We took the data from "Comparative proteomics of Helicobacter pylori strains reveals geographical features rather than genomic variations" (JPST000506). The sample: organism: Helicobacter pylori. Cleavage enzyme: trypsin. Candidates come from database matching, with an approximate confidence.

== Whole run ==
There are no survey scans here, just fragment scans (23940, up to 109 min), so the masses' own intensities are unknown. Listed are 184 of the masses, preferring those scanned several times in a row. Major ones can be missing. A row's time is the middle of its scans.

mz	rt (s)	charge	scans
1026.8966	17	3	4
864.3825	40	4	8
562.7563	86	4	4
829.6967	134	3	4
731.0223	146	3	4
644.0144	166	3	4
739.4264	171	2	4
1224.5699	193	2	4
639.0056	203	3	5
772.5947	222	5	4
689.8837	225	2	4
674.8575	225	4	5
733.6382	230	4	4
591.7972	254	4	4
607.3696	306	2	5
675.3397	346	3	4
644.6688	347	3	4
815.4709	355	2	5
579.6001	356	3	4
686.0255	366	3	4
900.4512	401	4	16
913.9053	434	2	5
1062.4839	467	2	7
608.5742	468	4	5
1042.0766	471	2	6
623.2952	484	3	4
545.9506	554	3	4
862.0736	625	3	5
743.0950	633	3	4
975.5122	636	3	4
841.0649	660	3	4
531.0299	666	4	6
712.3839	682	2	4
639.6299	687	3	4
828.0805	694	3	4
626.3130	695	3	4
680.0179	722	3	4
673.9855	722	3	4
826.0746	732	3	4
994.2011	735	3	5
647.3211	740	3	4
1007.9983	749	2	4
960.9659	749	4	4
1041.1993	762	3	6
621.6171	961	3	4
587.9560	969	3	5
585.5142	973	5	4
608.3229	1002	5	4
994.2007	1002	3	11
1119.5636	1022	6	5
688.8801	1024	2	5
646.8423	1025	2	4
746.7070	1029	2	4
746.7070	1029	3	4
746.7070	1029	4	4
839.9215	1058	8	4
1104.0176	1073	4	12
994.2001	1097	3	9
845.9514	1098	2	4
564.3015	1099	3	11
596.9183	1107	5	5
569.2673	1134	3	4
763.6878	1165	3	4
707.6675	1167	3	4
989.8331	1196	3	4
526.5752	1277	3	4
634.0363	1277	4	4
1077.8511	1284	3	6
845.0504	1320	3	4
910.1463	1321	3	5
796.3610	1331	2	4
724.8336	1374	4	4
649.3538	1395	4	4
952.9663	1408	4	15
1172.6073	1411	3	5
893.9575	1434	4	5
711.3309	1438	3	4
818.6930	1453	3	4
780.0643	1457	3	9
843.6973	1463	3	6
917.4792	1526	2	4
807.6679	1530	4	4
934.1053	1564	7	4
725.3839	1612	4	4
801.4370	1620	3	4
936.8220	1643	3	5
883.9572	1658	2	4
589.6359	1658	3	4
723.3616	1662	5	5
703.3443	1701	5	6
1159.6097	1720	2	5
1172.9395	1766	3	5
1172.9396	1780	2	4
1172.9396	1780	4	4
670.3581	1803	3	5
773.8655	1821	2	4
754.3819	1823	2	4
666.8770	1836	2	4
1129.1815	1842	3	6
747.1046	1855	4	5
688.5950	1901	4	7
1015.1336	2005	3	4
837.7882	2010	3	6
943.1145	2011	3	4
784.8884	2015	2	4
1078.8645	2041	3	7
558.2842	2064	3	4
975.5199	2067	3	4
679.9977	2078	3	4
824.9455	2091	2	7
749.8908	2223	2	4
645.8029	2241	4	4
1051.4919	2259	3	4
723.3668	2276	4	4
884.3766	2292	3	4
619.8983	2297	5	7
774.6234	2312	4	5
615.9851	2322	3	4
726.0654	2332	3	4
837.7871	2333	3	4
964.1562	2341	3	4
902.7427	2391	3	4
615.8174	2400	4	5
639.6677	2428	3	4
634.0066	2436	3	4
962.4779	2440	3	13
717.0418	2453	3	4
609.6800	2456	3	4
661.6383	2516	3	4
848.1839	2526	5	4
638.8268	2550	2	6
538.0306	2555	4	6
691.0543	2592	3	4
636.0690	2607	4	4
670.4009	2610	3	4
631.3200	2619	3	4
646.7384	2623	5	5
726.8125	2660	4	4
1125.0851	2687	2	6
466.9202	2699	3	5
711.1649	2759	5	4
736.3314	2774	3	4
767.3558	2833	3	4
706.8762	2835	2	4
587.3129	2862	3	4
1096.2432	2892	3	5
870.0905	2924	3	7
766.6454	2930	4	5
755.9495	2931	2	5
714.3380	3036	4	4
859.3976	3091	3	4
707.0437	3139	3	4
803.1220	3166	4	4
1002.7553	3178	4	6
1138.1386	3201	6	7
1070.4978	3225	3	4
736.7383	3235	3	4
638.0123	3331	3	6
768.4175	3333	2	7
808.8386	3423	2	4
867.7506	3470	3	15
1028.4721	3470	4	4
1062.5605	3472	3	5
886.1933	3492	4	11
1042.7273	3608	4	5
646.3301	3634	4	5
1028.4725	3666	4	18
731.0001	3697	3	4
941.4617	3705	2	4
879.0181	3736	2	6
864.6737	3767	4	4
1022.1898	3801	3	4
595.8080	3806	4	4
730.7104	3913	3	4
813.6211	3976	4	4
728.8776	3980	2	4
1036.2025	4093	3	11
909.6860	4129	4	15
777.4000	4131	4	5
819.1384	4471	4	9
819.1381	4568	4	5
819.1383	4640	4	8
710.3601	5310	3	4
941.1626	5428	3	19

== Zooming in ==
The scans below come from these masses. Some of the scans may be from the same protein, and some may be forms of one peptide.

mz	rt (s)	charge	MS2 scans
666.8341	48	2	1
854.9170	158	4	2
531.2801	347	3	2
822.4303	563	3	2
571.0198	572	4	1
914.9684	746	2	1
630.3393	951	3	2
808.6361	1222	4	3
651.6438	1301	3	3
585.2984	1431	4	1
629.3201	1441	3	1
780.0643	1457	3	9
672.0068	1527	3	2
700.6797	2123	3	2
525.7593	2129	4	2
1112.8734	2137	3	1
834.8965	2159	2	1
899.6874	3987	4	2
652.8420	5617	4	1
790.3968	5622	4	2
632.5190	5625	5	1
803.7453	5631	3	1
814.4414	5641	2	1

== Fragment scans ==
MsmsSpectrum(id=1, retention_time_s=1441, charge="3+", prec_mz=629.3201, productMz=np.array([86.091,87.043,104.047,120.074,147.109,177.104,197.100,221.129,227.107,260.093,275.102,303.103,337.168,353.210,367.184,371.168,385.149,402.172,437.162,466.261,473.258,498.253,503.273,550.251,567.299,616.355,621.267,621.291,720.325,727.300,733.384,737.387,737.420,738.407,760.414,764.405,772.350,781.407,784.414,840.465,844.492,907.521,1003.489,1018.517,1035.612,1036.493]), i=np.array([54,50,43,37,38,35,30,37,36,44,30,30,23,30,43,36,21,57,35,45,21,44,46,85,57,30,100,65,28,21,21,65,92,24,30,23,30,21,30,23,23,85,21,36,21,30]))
Ions assigned: 437.162 b3+ | 466.261 y4+ | 550.251 b4+ | 621.291 b5+ | 737.420 y7+ | 907.521 y9+ | 1036.493 b9+
Top candidate: (+57.02)-TDYLAVMQGLGLTVGYK, probability 40%
Protein: Outer membrane protein (F7218_06630, A0A7K1P1F7), if the peptide is right

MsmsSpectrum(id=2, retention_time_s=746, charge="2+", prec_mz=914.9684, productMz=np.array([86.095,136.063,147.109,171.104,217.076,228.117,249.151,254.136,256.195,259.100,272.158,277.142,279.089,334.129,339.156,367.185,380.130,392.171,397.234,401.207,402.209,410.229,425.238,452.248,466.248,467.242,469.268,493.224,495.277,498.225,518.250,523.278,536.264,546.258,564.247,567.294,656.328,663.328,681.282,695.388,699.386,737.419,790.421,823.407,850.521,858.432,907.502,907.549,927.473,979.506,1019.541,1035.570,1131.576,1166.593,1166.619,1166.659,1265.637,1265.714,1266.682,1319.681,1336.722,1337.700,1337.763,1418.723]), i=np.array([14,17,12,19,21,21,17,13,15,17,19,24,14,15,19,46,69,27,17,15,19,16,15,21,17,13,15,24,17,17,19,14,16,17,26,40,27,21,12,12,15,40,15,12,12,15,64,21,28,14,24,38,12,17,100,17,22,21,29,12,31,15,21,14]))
Ions assigned: 86.095 imm L/I | 272.158 int(GLT) | 493.224 b4+ | 546.258 b5-H2O+ | 663.328 b6+ | 737.419 y7+ | 907.502 y9+ | 1035.570 y10+ | 1166.619 y11+ | 1265.714 y12+ | 1319.681 y13-NH3+ | 1336.722 y13+
Top candidate: TDYLAVMQGLGLTVGYK, probability 90%
Protein: Outer membrane protein (F7218_06630, A0A7K1P1F7)

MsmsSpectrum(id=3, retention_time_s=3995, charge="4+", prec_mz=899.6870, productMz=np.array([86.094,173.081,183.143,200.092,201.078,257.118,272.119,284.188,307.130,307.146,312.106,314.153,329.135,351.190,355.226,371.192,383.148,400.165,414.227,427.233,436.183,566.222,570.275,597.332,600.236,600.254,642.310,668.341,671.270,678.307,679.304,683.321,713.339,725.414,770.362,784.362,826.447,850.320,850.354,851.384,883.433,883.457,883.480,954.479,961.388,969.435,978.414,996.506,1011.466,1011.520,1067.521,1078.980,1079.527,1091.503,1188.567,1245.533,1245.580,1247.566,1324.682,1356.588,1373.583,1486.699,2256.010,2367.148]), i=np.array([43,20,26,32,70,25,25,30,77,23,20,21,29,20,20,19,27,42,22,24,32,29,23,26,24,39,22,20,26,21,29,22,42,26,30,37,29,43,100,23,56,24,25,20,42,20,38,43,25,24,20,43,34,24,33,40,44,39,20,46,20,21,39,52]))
Ions assigned: 86.094 imm L/I | 307.146 y2+ | 436.183 y3+ | 678.307 y5+ | 850.354 y7+ | 961.388 y8-NH3+ | 978.414 y8+ | 1011.520 b19++ | 1091.503 y9+ | 1188.567 y10+ | 1245.580 y11+ | 1356.588 y12-NH3+ | 1486.699 y13+ | 2367.148 y21-H2O+
Top candidate: ANAQAEILSLAQQVADNFHSIQGPIQGDLEEC(+57.02)K isolated at M+1, probability 70% or ANAQAEILSLAQQVADN(+0.98)FHSIQGPIQGDLEEC(+57.02)K, probability 5% or AN(+0.98)AQAEILSLAQQVADNFHSIQGPIQGDLEEC(+57.02)K, probability 5%
A deamidated peptide is hard to tell from a heavier isotope of the unmodified one.
Protein: Outer membrane protein (omp29, A0A7G1HM45)

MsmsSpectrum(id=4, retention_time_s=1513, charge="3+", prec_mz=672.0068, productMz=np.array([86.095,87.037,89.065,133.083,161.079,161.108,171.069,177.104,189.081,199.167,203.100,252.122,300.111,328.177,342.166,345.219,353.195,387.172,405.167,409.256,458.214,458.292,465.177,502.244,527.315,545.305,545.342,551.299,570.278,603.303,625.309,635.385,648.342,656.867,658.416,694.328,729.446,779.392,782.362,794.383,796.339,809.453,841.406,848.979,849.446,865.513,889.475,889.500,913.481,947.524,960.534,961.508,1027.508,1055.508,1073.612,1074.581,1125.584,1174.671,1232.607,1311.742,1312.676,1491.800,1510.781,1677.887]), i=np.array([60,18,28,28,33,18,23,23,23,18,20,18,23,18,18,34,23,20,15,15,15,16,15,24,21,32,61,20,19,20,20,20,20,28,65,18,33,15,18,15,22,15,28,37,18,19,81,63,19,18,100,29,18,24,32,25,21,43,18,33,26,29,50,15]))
Ions assigned: 86.095 imm L/I | 345.219 y3+ | 405.167 b4+ | 545.342 y5+ | 658.416 y6+ | 889.500 y8+ | 913.481 y17++ | 960.534 y9+ | 1073.612 y10+ | 1174.671 y11+ | 1311.742 y12+
Top candidate: STESVAQHTLAC(+57.02)ALSLLGR, probability 99%
Protein: Hydroxyacid dehydrogenase (BB468_04835, A0AB36S3N4)

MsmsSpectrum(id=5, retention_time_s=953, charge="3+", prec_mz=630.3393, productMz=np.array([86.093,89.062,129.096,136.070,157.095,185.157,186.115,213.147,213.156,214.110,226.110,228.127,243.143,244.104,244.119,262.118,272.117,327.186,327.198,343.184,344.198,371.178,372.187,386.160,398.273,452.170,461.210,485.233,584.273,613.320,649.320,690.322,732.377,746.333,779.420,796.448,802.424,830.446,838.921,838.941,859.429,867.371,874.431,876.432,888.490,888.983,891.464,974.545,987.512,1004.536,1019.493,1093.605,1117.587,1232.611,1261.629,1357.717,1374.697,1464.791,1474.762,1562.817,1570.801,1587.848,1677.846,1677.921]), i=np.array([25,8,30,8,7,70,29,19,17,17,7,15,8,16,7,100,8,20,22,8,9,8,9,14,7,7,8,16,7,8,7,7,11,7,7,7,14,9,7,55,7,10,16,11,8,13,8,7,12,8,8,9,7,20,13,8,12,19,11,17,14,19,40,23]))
Ions assigned: 86.093 imm L/I | 213.156 b2+ | 327.198 b3+ | 732.377 y13++ | 779.420 b8-NH3+ | 796.448 b8+ | 802.424 y7+ | 830.446 y15-NH3++ | 838.941 y15++ | 888.490 y16++ | 1093.605 y9+ | 1562.817 y14+
Top candidate: IVNVGDVVKYIEDNKLA, probability 90%
Protein: Acyl carrier protein (acpP, Q9ZLS1)

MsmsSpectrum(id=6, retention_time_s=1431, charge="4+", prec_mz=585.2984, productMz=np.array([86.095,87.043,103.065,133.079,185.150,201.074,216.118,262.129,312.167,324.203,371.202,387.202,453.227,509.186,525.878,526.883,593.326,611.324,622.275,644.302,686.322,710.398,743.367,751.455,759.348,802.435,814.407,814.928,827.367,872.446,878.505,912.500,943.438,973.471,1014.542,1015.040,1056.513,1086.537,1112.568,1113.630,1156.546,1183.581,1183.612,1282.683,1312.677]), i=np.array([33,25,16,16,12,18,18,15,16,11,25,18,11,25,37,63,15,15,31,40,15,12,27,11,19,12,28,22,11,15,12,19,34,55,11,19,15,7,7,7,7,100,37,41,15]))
Ions assigned: 86.095 imm L/I | 387.202 int(C(+57.02)LL) | 622.275 y5+ | 644.302 b5+ | 743.367 b6+ | 759.348 y6+ | 814.407 b7+ | 872.446 y7+ | 912.500 y16++ | 943.438 b8+ | 973.471 y8+ | 1056.513 b9+ | 1086.537 y9+ | 1183.612 y10+ | 1282.683 y11+
Top candidate: QC(+57.02)LLEVAELVPITLHLSC(+57.02)DK, probability 99%
Protein: Exonuclease (BB406_02175, A0AAE5NZJ4)

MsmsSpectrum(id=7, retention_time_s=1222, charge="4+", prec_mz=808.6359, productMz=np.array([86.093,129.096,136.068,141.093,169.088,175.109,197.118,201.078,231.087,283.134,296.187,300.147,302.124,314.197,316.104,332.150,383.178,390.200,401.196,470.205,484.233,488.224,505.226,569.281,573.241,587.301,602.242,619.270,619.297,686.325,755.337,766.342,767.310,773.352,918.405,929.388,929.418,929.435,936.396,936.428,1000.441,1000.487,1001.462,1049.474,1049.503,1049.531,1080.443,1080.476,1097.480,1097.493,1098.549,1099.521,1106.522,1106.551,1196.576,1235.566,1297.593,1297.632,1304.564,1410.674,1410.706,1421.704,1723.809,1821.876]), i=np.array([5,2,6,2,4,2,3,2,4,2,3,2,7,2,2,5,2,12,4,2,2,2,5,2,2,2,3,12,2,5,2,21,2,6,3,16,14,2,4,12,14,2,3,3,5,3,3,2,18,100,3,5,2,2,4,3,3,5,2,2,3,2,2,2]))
Ions assigned: 390.200 y3+ | 505.226 y4+ | 602.242 y5-NH3+ | 619.270 y5+ | 686.325 b6+ | 755.337 b7-H2O+ | 766.342 y6+ | 773.352 b7+ | 918.405 b8-H2O+ | 929.418 y7+ | 936.428 b8+ | 1000.441 y8+ | 1049.503 b9+ | 1080.476 y9-NH3+ | 1097.493 y9+ | 1106.522 b10+ | 1196.576 y10+ | 1235.566 b11+ | 1297.632 y11+ | 1410.706 y12+ | 1421.704 b13+ | 1821.876 b17+
Top candidate: LKEDAESYLGESVTEAVITVPAYFNDSQR, probability 99%
Protein: Chaperone protein DnaK (dnaK, P55994)

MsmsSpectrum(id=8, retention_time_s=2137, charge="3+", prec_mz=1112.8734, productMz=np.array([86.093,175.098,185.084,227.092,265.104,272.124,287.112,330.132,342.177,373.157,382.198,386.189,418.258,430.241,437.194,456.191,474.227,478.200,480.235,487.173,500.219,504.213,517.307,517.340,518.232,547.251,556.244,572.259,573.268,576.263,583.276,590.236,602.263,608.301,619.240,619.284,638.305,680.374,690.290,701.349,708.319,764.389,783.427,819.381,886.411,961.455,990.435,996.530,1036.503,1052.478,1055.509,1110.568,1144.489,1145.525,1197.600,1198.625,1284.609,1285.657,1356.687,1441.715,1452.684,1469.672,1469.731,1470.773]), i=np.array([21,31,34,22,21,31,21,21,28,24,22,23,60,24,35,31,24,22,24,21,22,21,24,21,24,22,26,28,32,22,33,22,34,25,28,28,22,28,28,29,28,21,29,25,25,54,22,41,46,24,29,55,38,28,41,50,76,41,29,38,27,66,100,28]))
Ions assigned: 86.093 imm L/I | 272.124 b3-H2O+ | 418.258 y4+ | 474.227 b5-H2O+ | 517.340 y5+ | 708.319 b7-H2O+ | 996.530 y9+ | 1036.503 b10-H2O+ | 1110.568 y10+ | 1197.600 y11+ | 1198.625 y23++ | 1284.609 y12+ | 1452.684 y14-NH3+ | 1469.731 y14+
Top candidate: TTSTTYAQSLLSNLTDAVNASSNNTTYVSALK, probability 60%
Protein: a variant or close relative of Hop family outer membrane protein HopL (hopL, A0AAE7TR77), if the peptide is right

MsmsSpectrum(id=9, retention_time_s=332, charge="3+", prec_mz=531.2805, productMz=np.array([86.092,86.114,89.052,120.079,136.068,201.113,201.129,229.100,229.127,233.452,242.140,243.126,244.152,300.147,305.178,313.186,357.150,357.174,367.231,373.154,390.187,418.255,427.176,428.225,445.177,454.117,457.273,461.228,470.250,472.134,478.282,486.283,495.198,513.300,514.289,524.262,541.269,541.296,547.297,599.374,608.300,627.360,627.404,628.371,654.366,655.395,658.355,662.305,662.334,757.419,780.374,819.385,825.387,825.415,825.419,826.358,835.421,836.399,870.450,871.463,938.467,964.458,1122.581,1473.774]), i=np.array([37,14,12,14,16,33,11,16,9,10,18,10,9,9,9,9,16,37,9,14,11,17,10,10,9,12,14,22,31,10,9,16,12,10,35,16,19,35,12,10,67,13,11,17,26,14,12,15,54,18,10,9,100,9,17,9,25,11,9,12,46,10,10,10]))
Ions assigned: 305.178 y3+ | 313.186 int(QIA) | 357.174 b3+ | 418.255 y4+ | 461.228 y8-NH3++ | 470.250 b4+ | 513.300 a5+ | 524.262 b5-NH3+ | 541.296 b5+ | 547.297 y5+ | 654.366 b6+ | 662.334 y6+ | 825.387 y7+ | 938.467 y8+ | 1122.581 y10+
Top candidate: DIQIAILYDELSAK, probability 90%
Protein: DUF904 domain-containing protein (DD776_02260, A0A3N5C890)

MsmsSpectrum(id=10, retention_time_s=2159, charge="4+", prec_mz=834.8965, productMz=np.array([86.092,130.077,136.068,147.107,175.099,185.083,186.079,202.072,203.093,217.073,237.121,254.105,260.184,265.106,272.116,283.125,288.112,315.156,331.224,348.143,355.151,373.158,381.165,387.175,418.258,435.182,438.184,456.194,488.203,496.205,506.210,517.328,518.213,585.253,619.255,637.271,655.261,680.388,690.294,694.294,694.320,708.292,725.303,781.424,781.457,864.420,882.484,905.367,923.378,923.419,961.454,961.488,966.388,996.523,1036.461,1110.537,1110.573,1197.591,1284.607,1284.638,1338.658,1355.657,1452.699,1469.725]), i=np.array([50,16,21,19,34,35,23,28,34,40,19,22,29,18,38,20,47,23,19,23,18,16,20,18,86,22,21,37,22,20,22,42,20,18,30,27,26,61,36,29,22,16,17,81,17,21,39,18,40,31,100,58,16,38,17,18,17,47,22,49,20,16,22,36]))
Ions assigned: 272.116 b3-H2O+ | 331.224 y3+ | 418.258 y4+ | 517.328 y5+ | 637.271 b6-H2O+ | 680.388 y6+ | 781.424 y7+ | 882.484 y8+ | 923.419 b9-H2O+ | 996.523 y9+ | 1036.461 b10-H2O+ | 1110.573 y10+ | 1197.591 y11+ | 1284.638 y12+ | 1338.658 y13-NH3+ | 1355.657 y13+ | 1452.699 y14-NH3+ | 1469.725 y14+
Top candidate: TTSTTYAQSLLSNLTDAVNASSNNTTYVSALK, probability 90%
Protein: a variant or close relative of Hop family outer membrane protein HopL (hopL, A0AAE7TR77)

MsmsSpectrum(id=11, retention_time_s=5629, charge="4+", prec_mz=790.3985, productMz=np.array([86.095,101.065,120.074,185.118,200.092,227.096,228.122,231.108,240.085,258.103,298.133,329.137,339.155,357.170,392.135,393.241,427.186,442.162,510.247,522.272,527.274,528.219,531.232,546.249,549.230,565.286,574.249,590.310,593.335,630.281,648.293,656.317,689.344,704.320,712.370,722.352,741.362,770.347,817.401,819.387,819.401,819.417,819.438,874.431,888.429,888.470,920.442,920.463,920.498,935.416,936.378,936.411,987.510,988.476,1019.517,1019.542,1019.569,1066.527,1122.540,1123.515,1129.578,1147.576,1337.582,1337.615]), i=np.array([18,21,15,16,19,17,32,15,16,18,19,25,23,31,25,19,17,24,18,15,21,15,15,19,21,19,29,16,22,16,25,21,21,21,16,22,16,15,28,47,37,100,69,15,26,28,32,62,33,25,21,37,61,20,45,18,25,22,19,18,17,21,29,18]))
Ions assigned: 86.095 imm L/I | 393.241 y3+ | 565.286 y10-H2O++ | 574.249 int(PEAEF) | 593.335 y5+ | 689.344 b6+ | 722.352 y6+ | 817.401 b7+ | 819.417 y7+ | 888.429 b8+ | 920.463 y8+ | 987.510 b9+ | 1019.542 y9+ | 1129.578 y10-H2O+ | 1147.576 y10+
Top candidate: ALFEDIQAVIAEQLNVDAAQVTPEAEFVK, probability 90%
Protein: Acyl carrier protein (acpP, Q9ZLS1)

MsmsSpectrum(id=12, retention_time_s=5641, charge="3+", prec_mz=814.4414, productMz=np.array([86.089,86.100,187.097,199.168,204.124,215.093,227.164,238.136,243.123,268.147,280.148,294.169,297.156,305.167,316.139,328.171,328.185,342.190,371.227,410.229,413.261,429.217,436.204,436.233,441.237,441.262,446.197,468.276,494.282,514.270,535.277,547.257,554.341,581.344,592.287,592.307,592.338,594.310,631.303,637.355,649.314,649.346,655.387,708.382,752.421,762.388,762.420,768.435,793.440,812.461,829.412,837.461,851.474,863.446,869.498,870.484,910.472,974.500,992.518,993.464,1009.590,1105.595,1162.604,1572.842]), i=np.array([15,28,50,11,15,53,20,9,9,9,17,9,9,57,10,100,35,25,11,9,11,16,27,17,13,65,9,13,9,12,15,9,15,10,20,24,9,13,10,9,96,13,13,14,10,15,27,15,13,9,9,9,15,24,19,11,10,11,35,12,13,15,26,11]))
Ions assigned: 268.147 y4++ | 328.185 b3+ | 371.227 int(LSLG) | 592.307 y5+ | 649.346 y6+ | 762.420 y7+ | 768.435 b7+ | 837.461 y16++ | 851.474 b8-H2O+ | 869.498 b8+ | 974.500 y9-H2O+ | 992.518 y9+ | 1105.595 y10+ | 1162.604 y11+ | 1572.842 y15+
Top candidate: DVLLLDVTPLSLGIETLGGVM(+57.02)TK, probability 35%
Protein: Chaperone protein DnaK (dnaK, P55994), if the peptide is right

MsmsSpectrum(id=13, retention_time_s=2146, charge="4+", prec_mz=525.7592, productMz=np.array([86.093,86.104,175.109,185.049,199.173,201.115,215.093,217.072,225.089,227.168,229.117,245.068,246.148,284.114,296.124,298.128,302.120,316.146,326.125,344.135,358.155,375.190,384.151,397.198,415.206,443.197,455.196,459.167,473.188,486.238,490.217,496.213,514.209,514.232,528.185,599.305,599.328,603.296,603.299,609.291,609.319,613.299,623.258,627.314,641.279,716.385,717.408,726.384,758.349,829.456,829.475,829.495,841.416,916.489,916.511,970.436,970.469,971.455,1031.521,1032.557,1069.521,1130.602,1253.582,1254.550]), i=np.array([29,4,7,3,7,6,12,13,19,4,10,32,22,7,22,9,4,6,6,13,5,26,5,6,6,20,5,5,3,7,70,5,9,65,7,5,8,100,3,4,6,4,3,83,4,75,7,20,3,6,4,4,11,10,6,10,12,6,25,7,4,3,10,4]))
Ions assigned: 86.093 imm L/I | 229.117 int(EV) | 246.148 y2+ | 316.146 int(DSI) | 358.155 int(IDE) | 375.190 y3+ | 415.206 a4+ | 443.197 b4+ | 459.167 int(DEVD) | 473.188 y4-NH3+ | 486.238 a5+ | 490.217 y4+ | 514.232 b5+ | 603.299 y5+ | 609.319 b6-H2O+ | 627.314 b6+ | 716.385 y6+ | 726.384 b7+ | 829.475 y7+ | 841.416 b8+ | 916.511 y8+ | 970.469 b9+ | 1031.521 y9+ | 1069.521 b10+ | 1130.602 y10+ | 1253.582 b12-H2O+
Top candidate: SHAFAIVDEVDSILIDEAR, probability 99%
Protein: Protein translocase subunit SecA (secA, O25475)

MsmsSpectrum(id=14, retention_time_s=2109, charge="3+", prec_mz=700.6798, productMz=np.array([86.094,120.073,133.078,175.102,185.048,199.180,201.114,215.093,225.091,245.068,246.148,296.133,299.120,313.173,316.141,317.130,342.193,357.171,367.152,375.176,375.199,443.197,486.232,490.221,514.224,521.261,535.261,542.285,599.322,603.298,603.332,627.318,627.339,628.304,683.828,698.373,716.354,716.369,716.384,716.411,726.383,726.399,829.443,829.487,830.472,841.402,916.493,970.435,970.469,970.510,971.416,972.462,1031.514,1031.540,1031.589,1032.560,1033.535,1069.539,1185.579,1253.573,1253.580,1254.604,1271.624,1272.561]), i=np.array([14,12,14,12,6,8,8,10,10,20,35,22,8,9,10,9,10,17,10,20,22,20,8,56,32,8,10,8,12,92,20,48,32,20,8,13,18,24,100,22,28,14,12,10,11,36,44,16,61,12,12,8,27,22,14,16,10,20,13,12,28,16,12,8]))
The same neutral mass as scan 13, in a different charge state. The peaks in common include scan 13's b10+, y3+, y4+, y5+, y6+, y7+, y8+ and y9+.
Ions assigned: 86.094 imm L/I | 296.133 b3+ | 375.199 y3+ | 443.197 b4+ | 490.221 y4+ | 535.261 b10++ | 599.322 a6+ | 603.298 y5+ | 627.318 b6+ | 683.828 b13-H2O++ | 698.373 y6-H2O+ | 716.384 y6+ | 726.399 b7+ | 829.443 y15++ | 829.487 y7+ | 841.402 b8+ | 916.493 y8+ | 970.469 b9+ | 1031.540 y9+ | 1069.539 b10+ | 1253.580 b12-H2O+
Top candidate: SHAFAIVDEVDSILIDEAR, probability 99%
Protein: Protein translocase subunit SecA (secA, O25475)

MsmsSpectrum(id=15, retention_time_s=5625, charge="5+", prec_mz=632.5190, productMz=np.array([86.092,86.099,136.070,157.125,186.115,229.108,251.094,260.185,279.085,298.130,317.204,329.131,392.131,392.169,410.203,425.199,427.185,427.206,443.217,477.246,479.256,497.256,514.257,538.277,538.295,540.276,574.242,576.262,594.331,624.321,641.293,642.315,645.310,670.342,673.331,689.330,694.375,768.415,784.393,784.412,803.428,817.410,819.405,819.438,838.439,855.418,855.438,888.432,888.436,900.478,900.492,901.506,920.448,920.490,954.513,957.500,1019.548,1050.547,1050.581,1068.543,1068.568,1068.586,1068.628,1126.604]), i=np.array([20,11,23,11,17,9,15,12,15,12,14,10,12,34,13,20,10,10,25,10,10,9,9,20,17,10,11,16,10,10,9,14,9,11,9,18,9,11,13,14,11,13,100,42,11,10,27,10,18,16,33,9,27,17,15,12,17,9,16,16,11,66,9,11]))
The same neutral mass as scan 11, at another charge and at about the same time. Shared peaks include scan 11's b7+, b8+ and y9+.
Ions assigned: 86.099 imm L/I | 576.262 b5+ | 817.410 b7+ | 819.438 y7+ | 888.436 b8+ | 920.490 y8+ | 1019.548 y9+
Top candidate: ALFEDIQAVIAEQLNVDAAQVTPEAEFVK, probability 60%
Protein: Acyl carrier protein (acpP, Q9ZLS1), if the peptide is right

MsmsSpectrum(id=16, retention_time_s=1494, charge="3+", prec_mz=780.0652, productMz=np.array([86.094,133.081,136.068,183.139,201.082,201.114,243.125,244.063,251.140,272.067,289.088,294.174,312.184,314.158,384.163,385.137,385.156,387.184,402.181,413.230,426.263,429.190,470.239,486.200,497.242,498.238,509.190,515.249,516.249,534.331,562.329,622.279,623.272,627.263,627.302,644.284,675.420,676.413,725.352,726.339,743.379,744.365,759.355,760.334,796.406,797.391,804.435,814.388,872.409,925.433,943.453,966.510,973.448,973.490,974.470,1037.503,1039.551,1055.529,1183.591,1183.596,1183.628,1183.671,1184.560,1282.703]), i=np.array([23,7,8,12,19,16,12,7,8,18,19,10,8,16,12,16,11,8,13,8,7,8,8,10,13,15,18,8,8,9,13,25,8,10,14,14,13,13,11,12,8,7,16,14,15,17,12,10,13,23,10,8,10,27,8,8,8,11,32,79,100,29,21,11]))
Same neutral mass as scan 6, at another charge. Shared peaks include that scan's b6+, b8+, y5+, y6+, y8+, y10+ and y11+.
Ions assigned: 86.094 imm L/I | 272.067 b2-NH3+ | 384.163 b3-H2O+ | 385.156 b3-NH3+ | 402.181 b3+ | 498.238 b4-NH3+ | 516.249 int(C(+57.02)LLE) | 622.279 y5+ | 675.420 int(PITLHL) | 725.352 b6-H2O+ | 726.339 b6-NH3+ | 743.379 b6+ | 759.355 y6+ | 796.406 b7-H2O+ | 797.391 b7-NH3+ | 925.433 b8-H2O+ | 943.453 b8+ | 973.490 y8+ | 1183.628 y10+ | 1282.703 y11+
Top candidate: QC(+57.02)LLEVAELVPITLHLSC(+57.02)DK, probability 90%
Protein: Exonuclease (BB406_02175, A0AAE5NZJ4)

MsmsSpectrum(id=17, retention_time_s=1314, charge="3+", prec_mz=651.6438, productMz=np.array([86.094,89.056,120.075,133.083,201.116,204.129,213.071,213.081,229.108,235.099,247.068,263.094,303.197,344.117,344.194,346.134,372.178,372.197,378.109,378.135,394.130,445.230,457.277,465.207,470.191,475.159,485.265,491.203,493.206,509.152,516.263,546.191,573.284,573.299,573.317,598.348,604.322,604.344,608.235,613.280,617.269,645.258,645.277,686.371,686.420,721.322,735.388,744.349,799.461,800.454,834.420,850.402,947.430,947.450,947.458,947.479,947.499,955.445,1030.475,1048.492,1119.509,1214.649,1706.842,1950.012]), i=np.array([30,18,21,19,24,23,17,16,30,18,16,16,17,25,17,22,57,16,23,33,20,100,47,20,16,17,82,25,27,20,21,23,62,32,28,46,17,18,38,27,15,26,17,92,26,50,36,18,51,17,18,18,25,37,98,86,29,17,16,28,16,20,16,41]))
Ions assigned: 86.094 imm L/I | 604.344 y6+ | 721.322 b6+ | 735.388 y7+ | 834.420 b7+ | 850.402 y8+ | 947.479 y9+ | 1214.649 y12-H2O+ | 1706.842 y16-H2O+
Top candidate: IDFDMVIATPDMMAVVGK, probability 90%
Protein: Large ribosomal subunit protein uL1 (rplA, P56029)

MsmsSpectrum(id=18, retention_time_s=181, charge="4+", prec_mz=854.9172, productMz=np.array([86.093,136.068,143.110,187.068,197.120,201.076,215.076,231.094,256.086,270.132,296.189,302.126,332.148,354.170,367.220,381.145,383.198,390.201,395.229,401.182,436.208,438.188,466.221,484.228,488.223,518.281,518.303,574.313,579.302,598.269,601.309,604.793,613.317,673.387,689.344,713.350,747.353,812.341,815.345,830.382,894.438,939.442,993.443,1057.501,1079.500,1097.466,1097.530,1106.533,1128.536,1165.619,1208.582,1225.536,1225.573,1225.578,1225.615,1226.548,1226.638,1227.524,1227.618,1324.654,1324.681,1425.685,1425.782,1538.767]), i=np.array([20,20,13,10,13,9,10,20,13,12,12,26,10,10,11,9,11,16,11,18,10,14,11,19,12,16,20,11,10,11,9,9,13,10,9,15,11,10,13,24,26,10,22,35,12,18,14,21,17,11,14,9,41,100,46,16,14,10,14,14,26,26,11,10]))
Ions assigned: 488.223 b8-H2O++ | 518.303 y4+ | 604.793 y10-NH3++ | 613.317 y16+++ | 713.350 y12++ | 830.382 b7+ | 894.438 y7+ | 993.443 b8+ | 1057.501 y8+ | 1106.533 b9+ | 1128.536 y9+ | 1208.582 y10-NH3+ | 1225.578 y10+ | 1324.654 y11+ | 1425.685 y12+ | 1538.767 y13+
Top candidate: (+57.02)-LKEDAESYLGESVTEAVITVPAYFNDSQRK, probability 20% or LKEDAE(+57.02)SYLGESVTEAVITVPAYFNDSQRK, probability 5% or LKE(+57.02)DAESYLGESVTEAVITVPAYFNDSQRK, probability 5%
The peaks do not settle the modification site.
Protein: Chaperone protein DnaK (dnaK, P55994), if the peptide is right

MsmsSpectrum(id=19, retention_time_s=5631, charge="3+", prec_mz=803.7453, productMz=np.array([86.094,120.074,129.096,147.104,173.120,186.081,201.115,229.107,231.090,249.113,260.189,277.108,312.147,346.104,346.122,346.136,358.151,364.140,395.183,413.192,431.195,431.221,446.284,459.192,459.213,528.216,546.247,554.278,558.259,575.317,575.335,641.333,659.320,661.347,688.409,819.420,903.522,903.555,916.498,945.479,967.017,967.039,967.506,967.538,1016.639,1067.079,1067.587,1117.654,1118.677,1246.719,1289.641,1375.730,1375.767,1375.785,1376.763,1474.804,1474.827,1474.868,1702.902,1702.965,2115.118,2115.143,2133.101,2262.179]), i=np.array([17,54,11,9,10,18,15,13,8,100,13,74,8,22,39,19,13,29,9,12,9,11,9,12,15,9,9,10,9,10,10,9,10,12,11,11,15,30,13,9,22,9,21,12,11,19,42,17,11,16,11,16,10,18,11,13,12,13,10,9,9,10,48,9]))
Ions assigned: 86.094 imm L/I | 346.136 b3-H2O+ | 575.335 y5+ | 903.555 y8+ | 916.498 y16++ | 967.017 y17++ | 1016.639 y9+ | 1067.079 y19++ | 1067.587 y19++ iso1 | 1246.719 y11+ | 1375.767 y12+ | 1376.763 y12+ iso1 | 1474.827 y13+ | 1702.965 y15+ | 2115.143 y19-H2O+ | 2262.179 y20+
Top candidate: FESLTEDLVEETISKIESVIK, probability 99%
Protein: a variant or close relative of Chaperone protein DnaK (dnaK, P55994)

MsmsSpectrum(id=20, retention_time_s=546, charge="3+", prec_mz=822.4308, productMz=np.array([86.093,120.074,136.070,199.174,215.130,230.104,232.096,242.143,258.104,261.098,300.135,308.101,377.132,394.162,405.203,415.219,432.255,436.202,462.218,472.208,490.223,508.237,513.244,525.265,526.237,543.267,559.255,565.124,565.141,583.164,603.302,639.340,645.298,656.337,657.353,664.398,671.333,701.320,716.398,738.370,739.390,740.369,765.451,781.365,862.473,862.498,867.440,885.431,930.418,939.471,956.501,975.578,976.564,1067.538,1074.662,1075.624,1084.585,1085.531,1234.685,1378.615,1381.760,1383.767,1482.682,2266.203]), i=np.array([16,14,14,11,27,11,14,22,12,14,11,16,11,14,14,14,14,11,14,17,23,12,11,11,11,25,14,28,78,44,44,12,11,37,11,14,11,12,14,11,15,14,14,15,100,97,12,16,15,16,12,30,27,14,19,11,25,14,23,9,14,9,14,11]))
Ions assigned: 525.265 b5-H2O+ | 543.267 b5+ | 639.340 b6-NH3+ | 664.398 y5+ | 716.398 int(PTYQLL) | 739.390 b7-H2O+ | 740.369 b7-NH3+ | 765.451 y6+ | 862.498 y7+ | 867.440 b8-H2O+ | 939.471 b9-NH3+ | 956.501 b9+ | 975.578 y8+ | 1067.538 b10-NH3+ | 1074.662 y9+ | 1234.685 y10+ | 1381.760 y11+
Top candidate: TALQELTQAQFC(+57.02)VIPTYQLLK, probability 90%
Protein: a variant or close relative of Ribonuclease 3 (rnc, A0A1Q2TS80)

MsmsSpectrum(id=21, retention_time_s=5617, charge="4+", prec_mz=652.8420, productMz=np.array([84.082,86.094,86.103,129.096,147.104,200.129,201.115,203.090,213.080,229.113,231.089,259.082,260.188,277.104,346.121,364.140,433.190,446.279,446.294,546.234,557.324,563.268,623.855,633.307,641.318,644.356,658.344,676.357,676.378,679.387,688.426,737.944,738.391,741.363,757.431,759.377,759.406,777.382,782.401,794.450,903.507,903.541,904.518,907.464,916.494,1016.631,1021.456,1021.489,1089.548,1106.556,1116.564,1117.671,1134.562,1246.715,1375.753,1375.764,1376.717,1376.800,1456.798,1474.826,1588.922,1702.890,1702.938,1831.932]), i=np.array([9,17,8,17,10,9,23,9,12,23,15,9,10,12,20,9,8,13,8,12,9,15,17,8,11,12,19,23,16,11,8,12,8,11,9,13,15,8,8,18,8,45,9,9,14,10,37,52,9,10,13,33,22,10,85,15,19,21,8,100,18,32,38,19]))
Against scan 19, the neutral mass is about 199.12 Da heavier. The peaks in common include that scan's y8+, y9+, y11+, y12+, y13+, y15+ and y16++.
Ions assigned: 86.094 imm L/I | 346.121 int(TED) | 446.294 y4+ | 557.324 y5-H2O+ | 563.268 b5+ | 623.855 y11++ | 658.344 b6-H2O+ | 676.357 b6+ | 679.387 y12-H2O++ | 688.426 y6+ | 759.406 b7-H2O+ | 794.450 y14++ | 903.541 y8+ | 916.494 y16++ | 1016.631 y9+ | 1021.489 b9+ | 1116.564 b10-H2O+ | 1117.671 y10+ | 1134.562 b10+ | 1246.715 y11+ | 1375.764 y12+ | 1456.798 y13-H2O+ | 1474.826 y13+ | 1702.938 y15+
Top candidate: AKFESLTEDLVEETISKIESVIK, probability 99%
Protein: a variant or close relative of Chaperone protein DnaK (dnaK, P55994)

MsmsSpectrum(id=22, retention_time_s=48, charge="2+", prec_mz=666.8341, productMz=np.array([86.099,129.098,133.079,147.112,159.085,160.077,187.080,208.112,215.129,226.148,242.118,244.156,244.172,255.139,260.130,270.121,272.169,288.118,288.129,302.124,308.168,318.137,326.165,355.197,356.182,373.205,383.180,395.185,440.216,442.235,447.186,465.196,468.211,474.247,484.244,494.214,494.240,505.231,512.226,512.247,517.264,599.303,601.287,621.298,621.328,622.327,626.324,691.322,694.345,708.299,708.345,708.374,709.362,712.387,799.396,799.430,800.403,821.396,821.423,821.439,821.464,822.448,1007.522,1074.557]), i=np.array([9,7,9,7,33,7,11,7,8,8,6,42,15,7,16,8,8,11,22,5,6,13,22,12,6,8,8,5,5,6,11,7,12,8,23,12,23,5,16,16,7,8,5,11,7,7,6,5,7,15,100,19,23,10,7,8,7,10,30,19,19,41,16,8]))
Ions assigned: 147.112 y1+ | 326.165 b3+ | 355.197 y3-H2O+ | 356.182 y3-NH3+ | 373.205 y3+ | 465.196 int(SFTE) | 474.247 y4+ | 494.240 b4-H2O+ | 512.247 b4+ | 621.328 y5+ | 691.322 y6-NH3+ | 694.345 b6-H2O+ | 708.345 y6+ | 821.439 y7+ | 1007.522 y8+
Top candidate: (-17.03)-QITWISFTEPK, probability 99%
Protein: a variant or close relative of Hop family outer membrane protein HopL (hopL, A0AAE7TR77)

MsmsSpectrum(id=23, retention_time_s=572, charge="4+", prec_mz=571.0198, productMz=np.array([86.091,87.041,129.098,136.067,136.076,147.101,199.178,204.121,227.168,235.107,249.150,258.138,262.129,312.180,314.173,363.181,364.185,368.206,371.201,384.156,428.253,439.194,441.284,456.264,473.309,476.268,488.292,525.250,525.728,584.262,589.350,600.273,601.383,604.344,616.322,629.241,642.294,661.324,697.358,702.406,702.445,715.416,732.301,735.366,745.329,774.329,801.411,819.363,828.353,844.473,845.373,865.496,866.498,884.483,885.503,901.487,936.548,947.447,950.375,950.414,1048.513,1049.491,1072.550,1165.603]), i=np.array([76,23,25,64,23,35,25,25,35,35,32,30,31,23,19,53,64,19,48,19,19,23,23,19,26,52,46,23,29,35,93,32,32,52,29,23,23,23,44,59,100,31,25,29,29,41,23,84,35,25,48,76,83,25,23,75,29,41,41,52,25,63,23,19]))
Ions assigned: 473.309 y5+ | 525.250 b9++ | 604.344 y6+ | 819.363 b7+ | 950.414 b8+ | 1048.513 y10+ | 1049.491 b9+
Top candidate: N(+0.98)GRIDFDMVIATPDMMAVVGK, probability 70%
Protein: Large ribosomal subunit protein uL1 (rplA, P56029), if the peptide is right

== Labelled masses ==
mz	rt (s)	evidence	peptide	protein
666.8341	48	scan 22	(-17.03)-QITWISFTEPK	a variant or close relative of hopL
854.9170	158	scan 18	(+57.02)-LKEDAESYLGESVTEAVITVPAYFNDSQRK (only a guess)	dnaK, if the peptide is right
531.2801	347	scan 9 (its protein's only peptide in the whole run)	DIQIAILYDELSAK	DUF904 domain-containing protein (A0A3N5C890) (rests on one peptide)
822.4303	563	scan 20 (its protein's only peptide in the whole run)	TALQELTQAQFC(+57.02)VIPTYQLLK	a variant or close relative of rnc (rests on one peptide)
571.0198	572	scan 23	N(+0.98)GRIDFDMVIATPDMMAVVGK (uncertain)	rplA, if the peptide is right
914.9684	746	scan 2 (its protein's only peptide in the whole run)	TDYLAVMQGLGLTVGYK	Outer membrane protein (A0A7K1P1F7) (rests on one peptide)
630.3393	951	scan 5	IVNVGDVVKYIEDNKLA	acpP
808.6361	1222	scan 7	LKEDAESYLGESVTEAVITVPAYFNDSQR	dnaK
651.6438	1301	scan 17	IDFDMVIATPDMMAVVGK	rplA
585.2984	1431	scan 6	QC(+57.02)LLEVAELVPITLHLSC(+57.02)DK	Exonuclease (A0AAE5NZJ4)
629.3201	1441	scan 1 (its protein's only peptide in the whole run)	(+57.02)-TDYLAVMQGLGLTVGYK (only a guess)	Outer membrane protein (A0A7K1P1F7), if the peptide is right (rests on one peptide)
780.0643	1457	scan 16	QC(+57.02)LLEVAELVPITLHLSC(+57.02)DK	Exonuclease (A0AAE5NZJ4)
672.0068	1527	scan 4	STESVAQHTLAC(+57.02)ALSLLGR	Hydroxyacid dehydrogenase (A0AB36S3N4)
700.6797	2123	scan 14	SHAFAIVDEVDSILIDEAR	secA
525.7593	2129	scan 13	SHAFAIVDEVDSILIDEAR	secA
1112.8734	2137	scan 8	TTSTTYAQSLLSNLTDAVNASSNNTTYVSALK (uncertain)	a variant or close relative of hopL, if the peptide is right
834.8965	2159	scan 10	TTSTTYAQSLLSNLTDAVNASSNNTTYVSALK	a variant or close relative of hopL
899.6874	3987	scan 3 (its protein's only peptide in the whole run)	ANAQAEILSLAQQVADNFHSIQGPIQGDLEEC(+57.02)K isolated at M+1 (uncertain)	omp29 (rests on one peptide)
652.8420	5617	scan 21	AKFESLTEDLVEETISKIESVIK	a variant or close relative of dnaK
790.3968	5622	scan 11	ALFEDIQAVIAEQLNVDAAQVTPEAEFVK	acpP
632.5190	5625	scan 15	ALFEDIQAVIAEQLNVDAAQVTPEAEFVK (uncertain)	acpP, if the peptide is right
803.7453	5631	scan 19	FESLTEDLVEETISKIESVIK	a variant or close relative of dnaK
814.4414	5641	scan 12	DVLLLDVTPLSLGIETLGGVM(+57.02)TK (only a guess)	dnaK, if the peptide is right

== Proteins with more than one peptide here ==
- Scans 5 and 11: 2 peptides of Acyl carrier protein (acpP, Q9ZLS1). These scans cover residues 2-30 and 62-78 of its 78 residues. Scan 15 may belong here too.
- Scans 7, 19 and 21: 3 peptides of Chaperone protein DnaK (dnaK, P55994) or of its close relatives. Scans 12 and 18 may belong here too.
- Scans 10 and 22: 2 peptides of Hop family outer membrane protein HopL (hopL, A0AAE7TR77) or of its close relatives. Scan 8 may belong here too.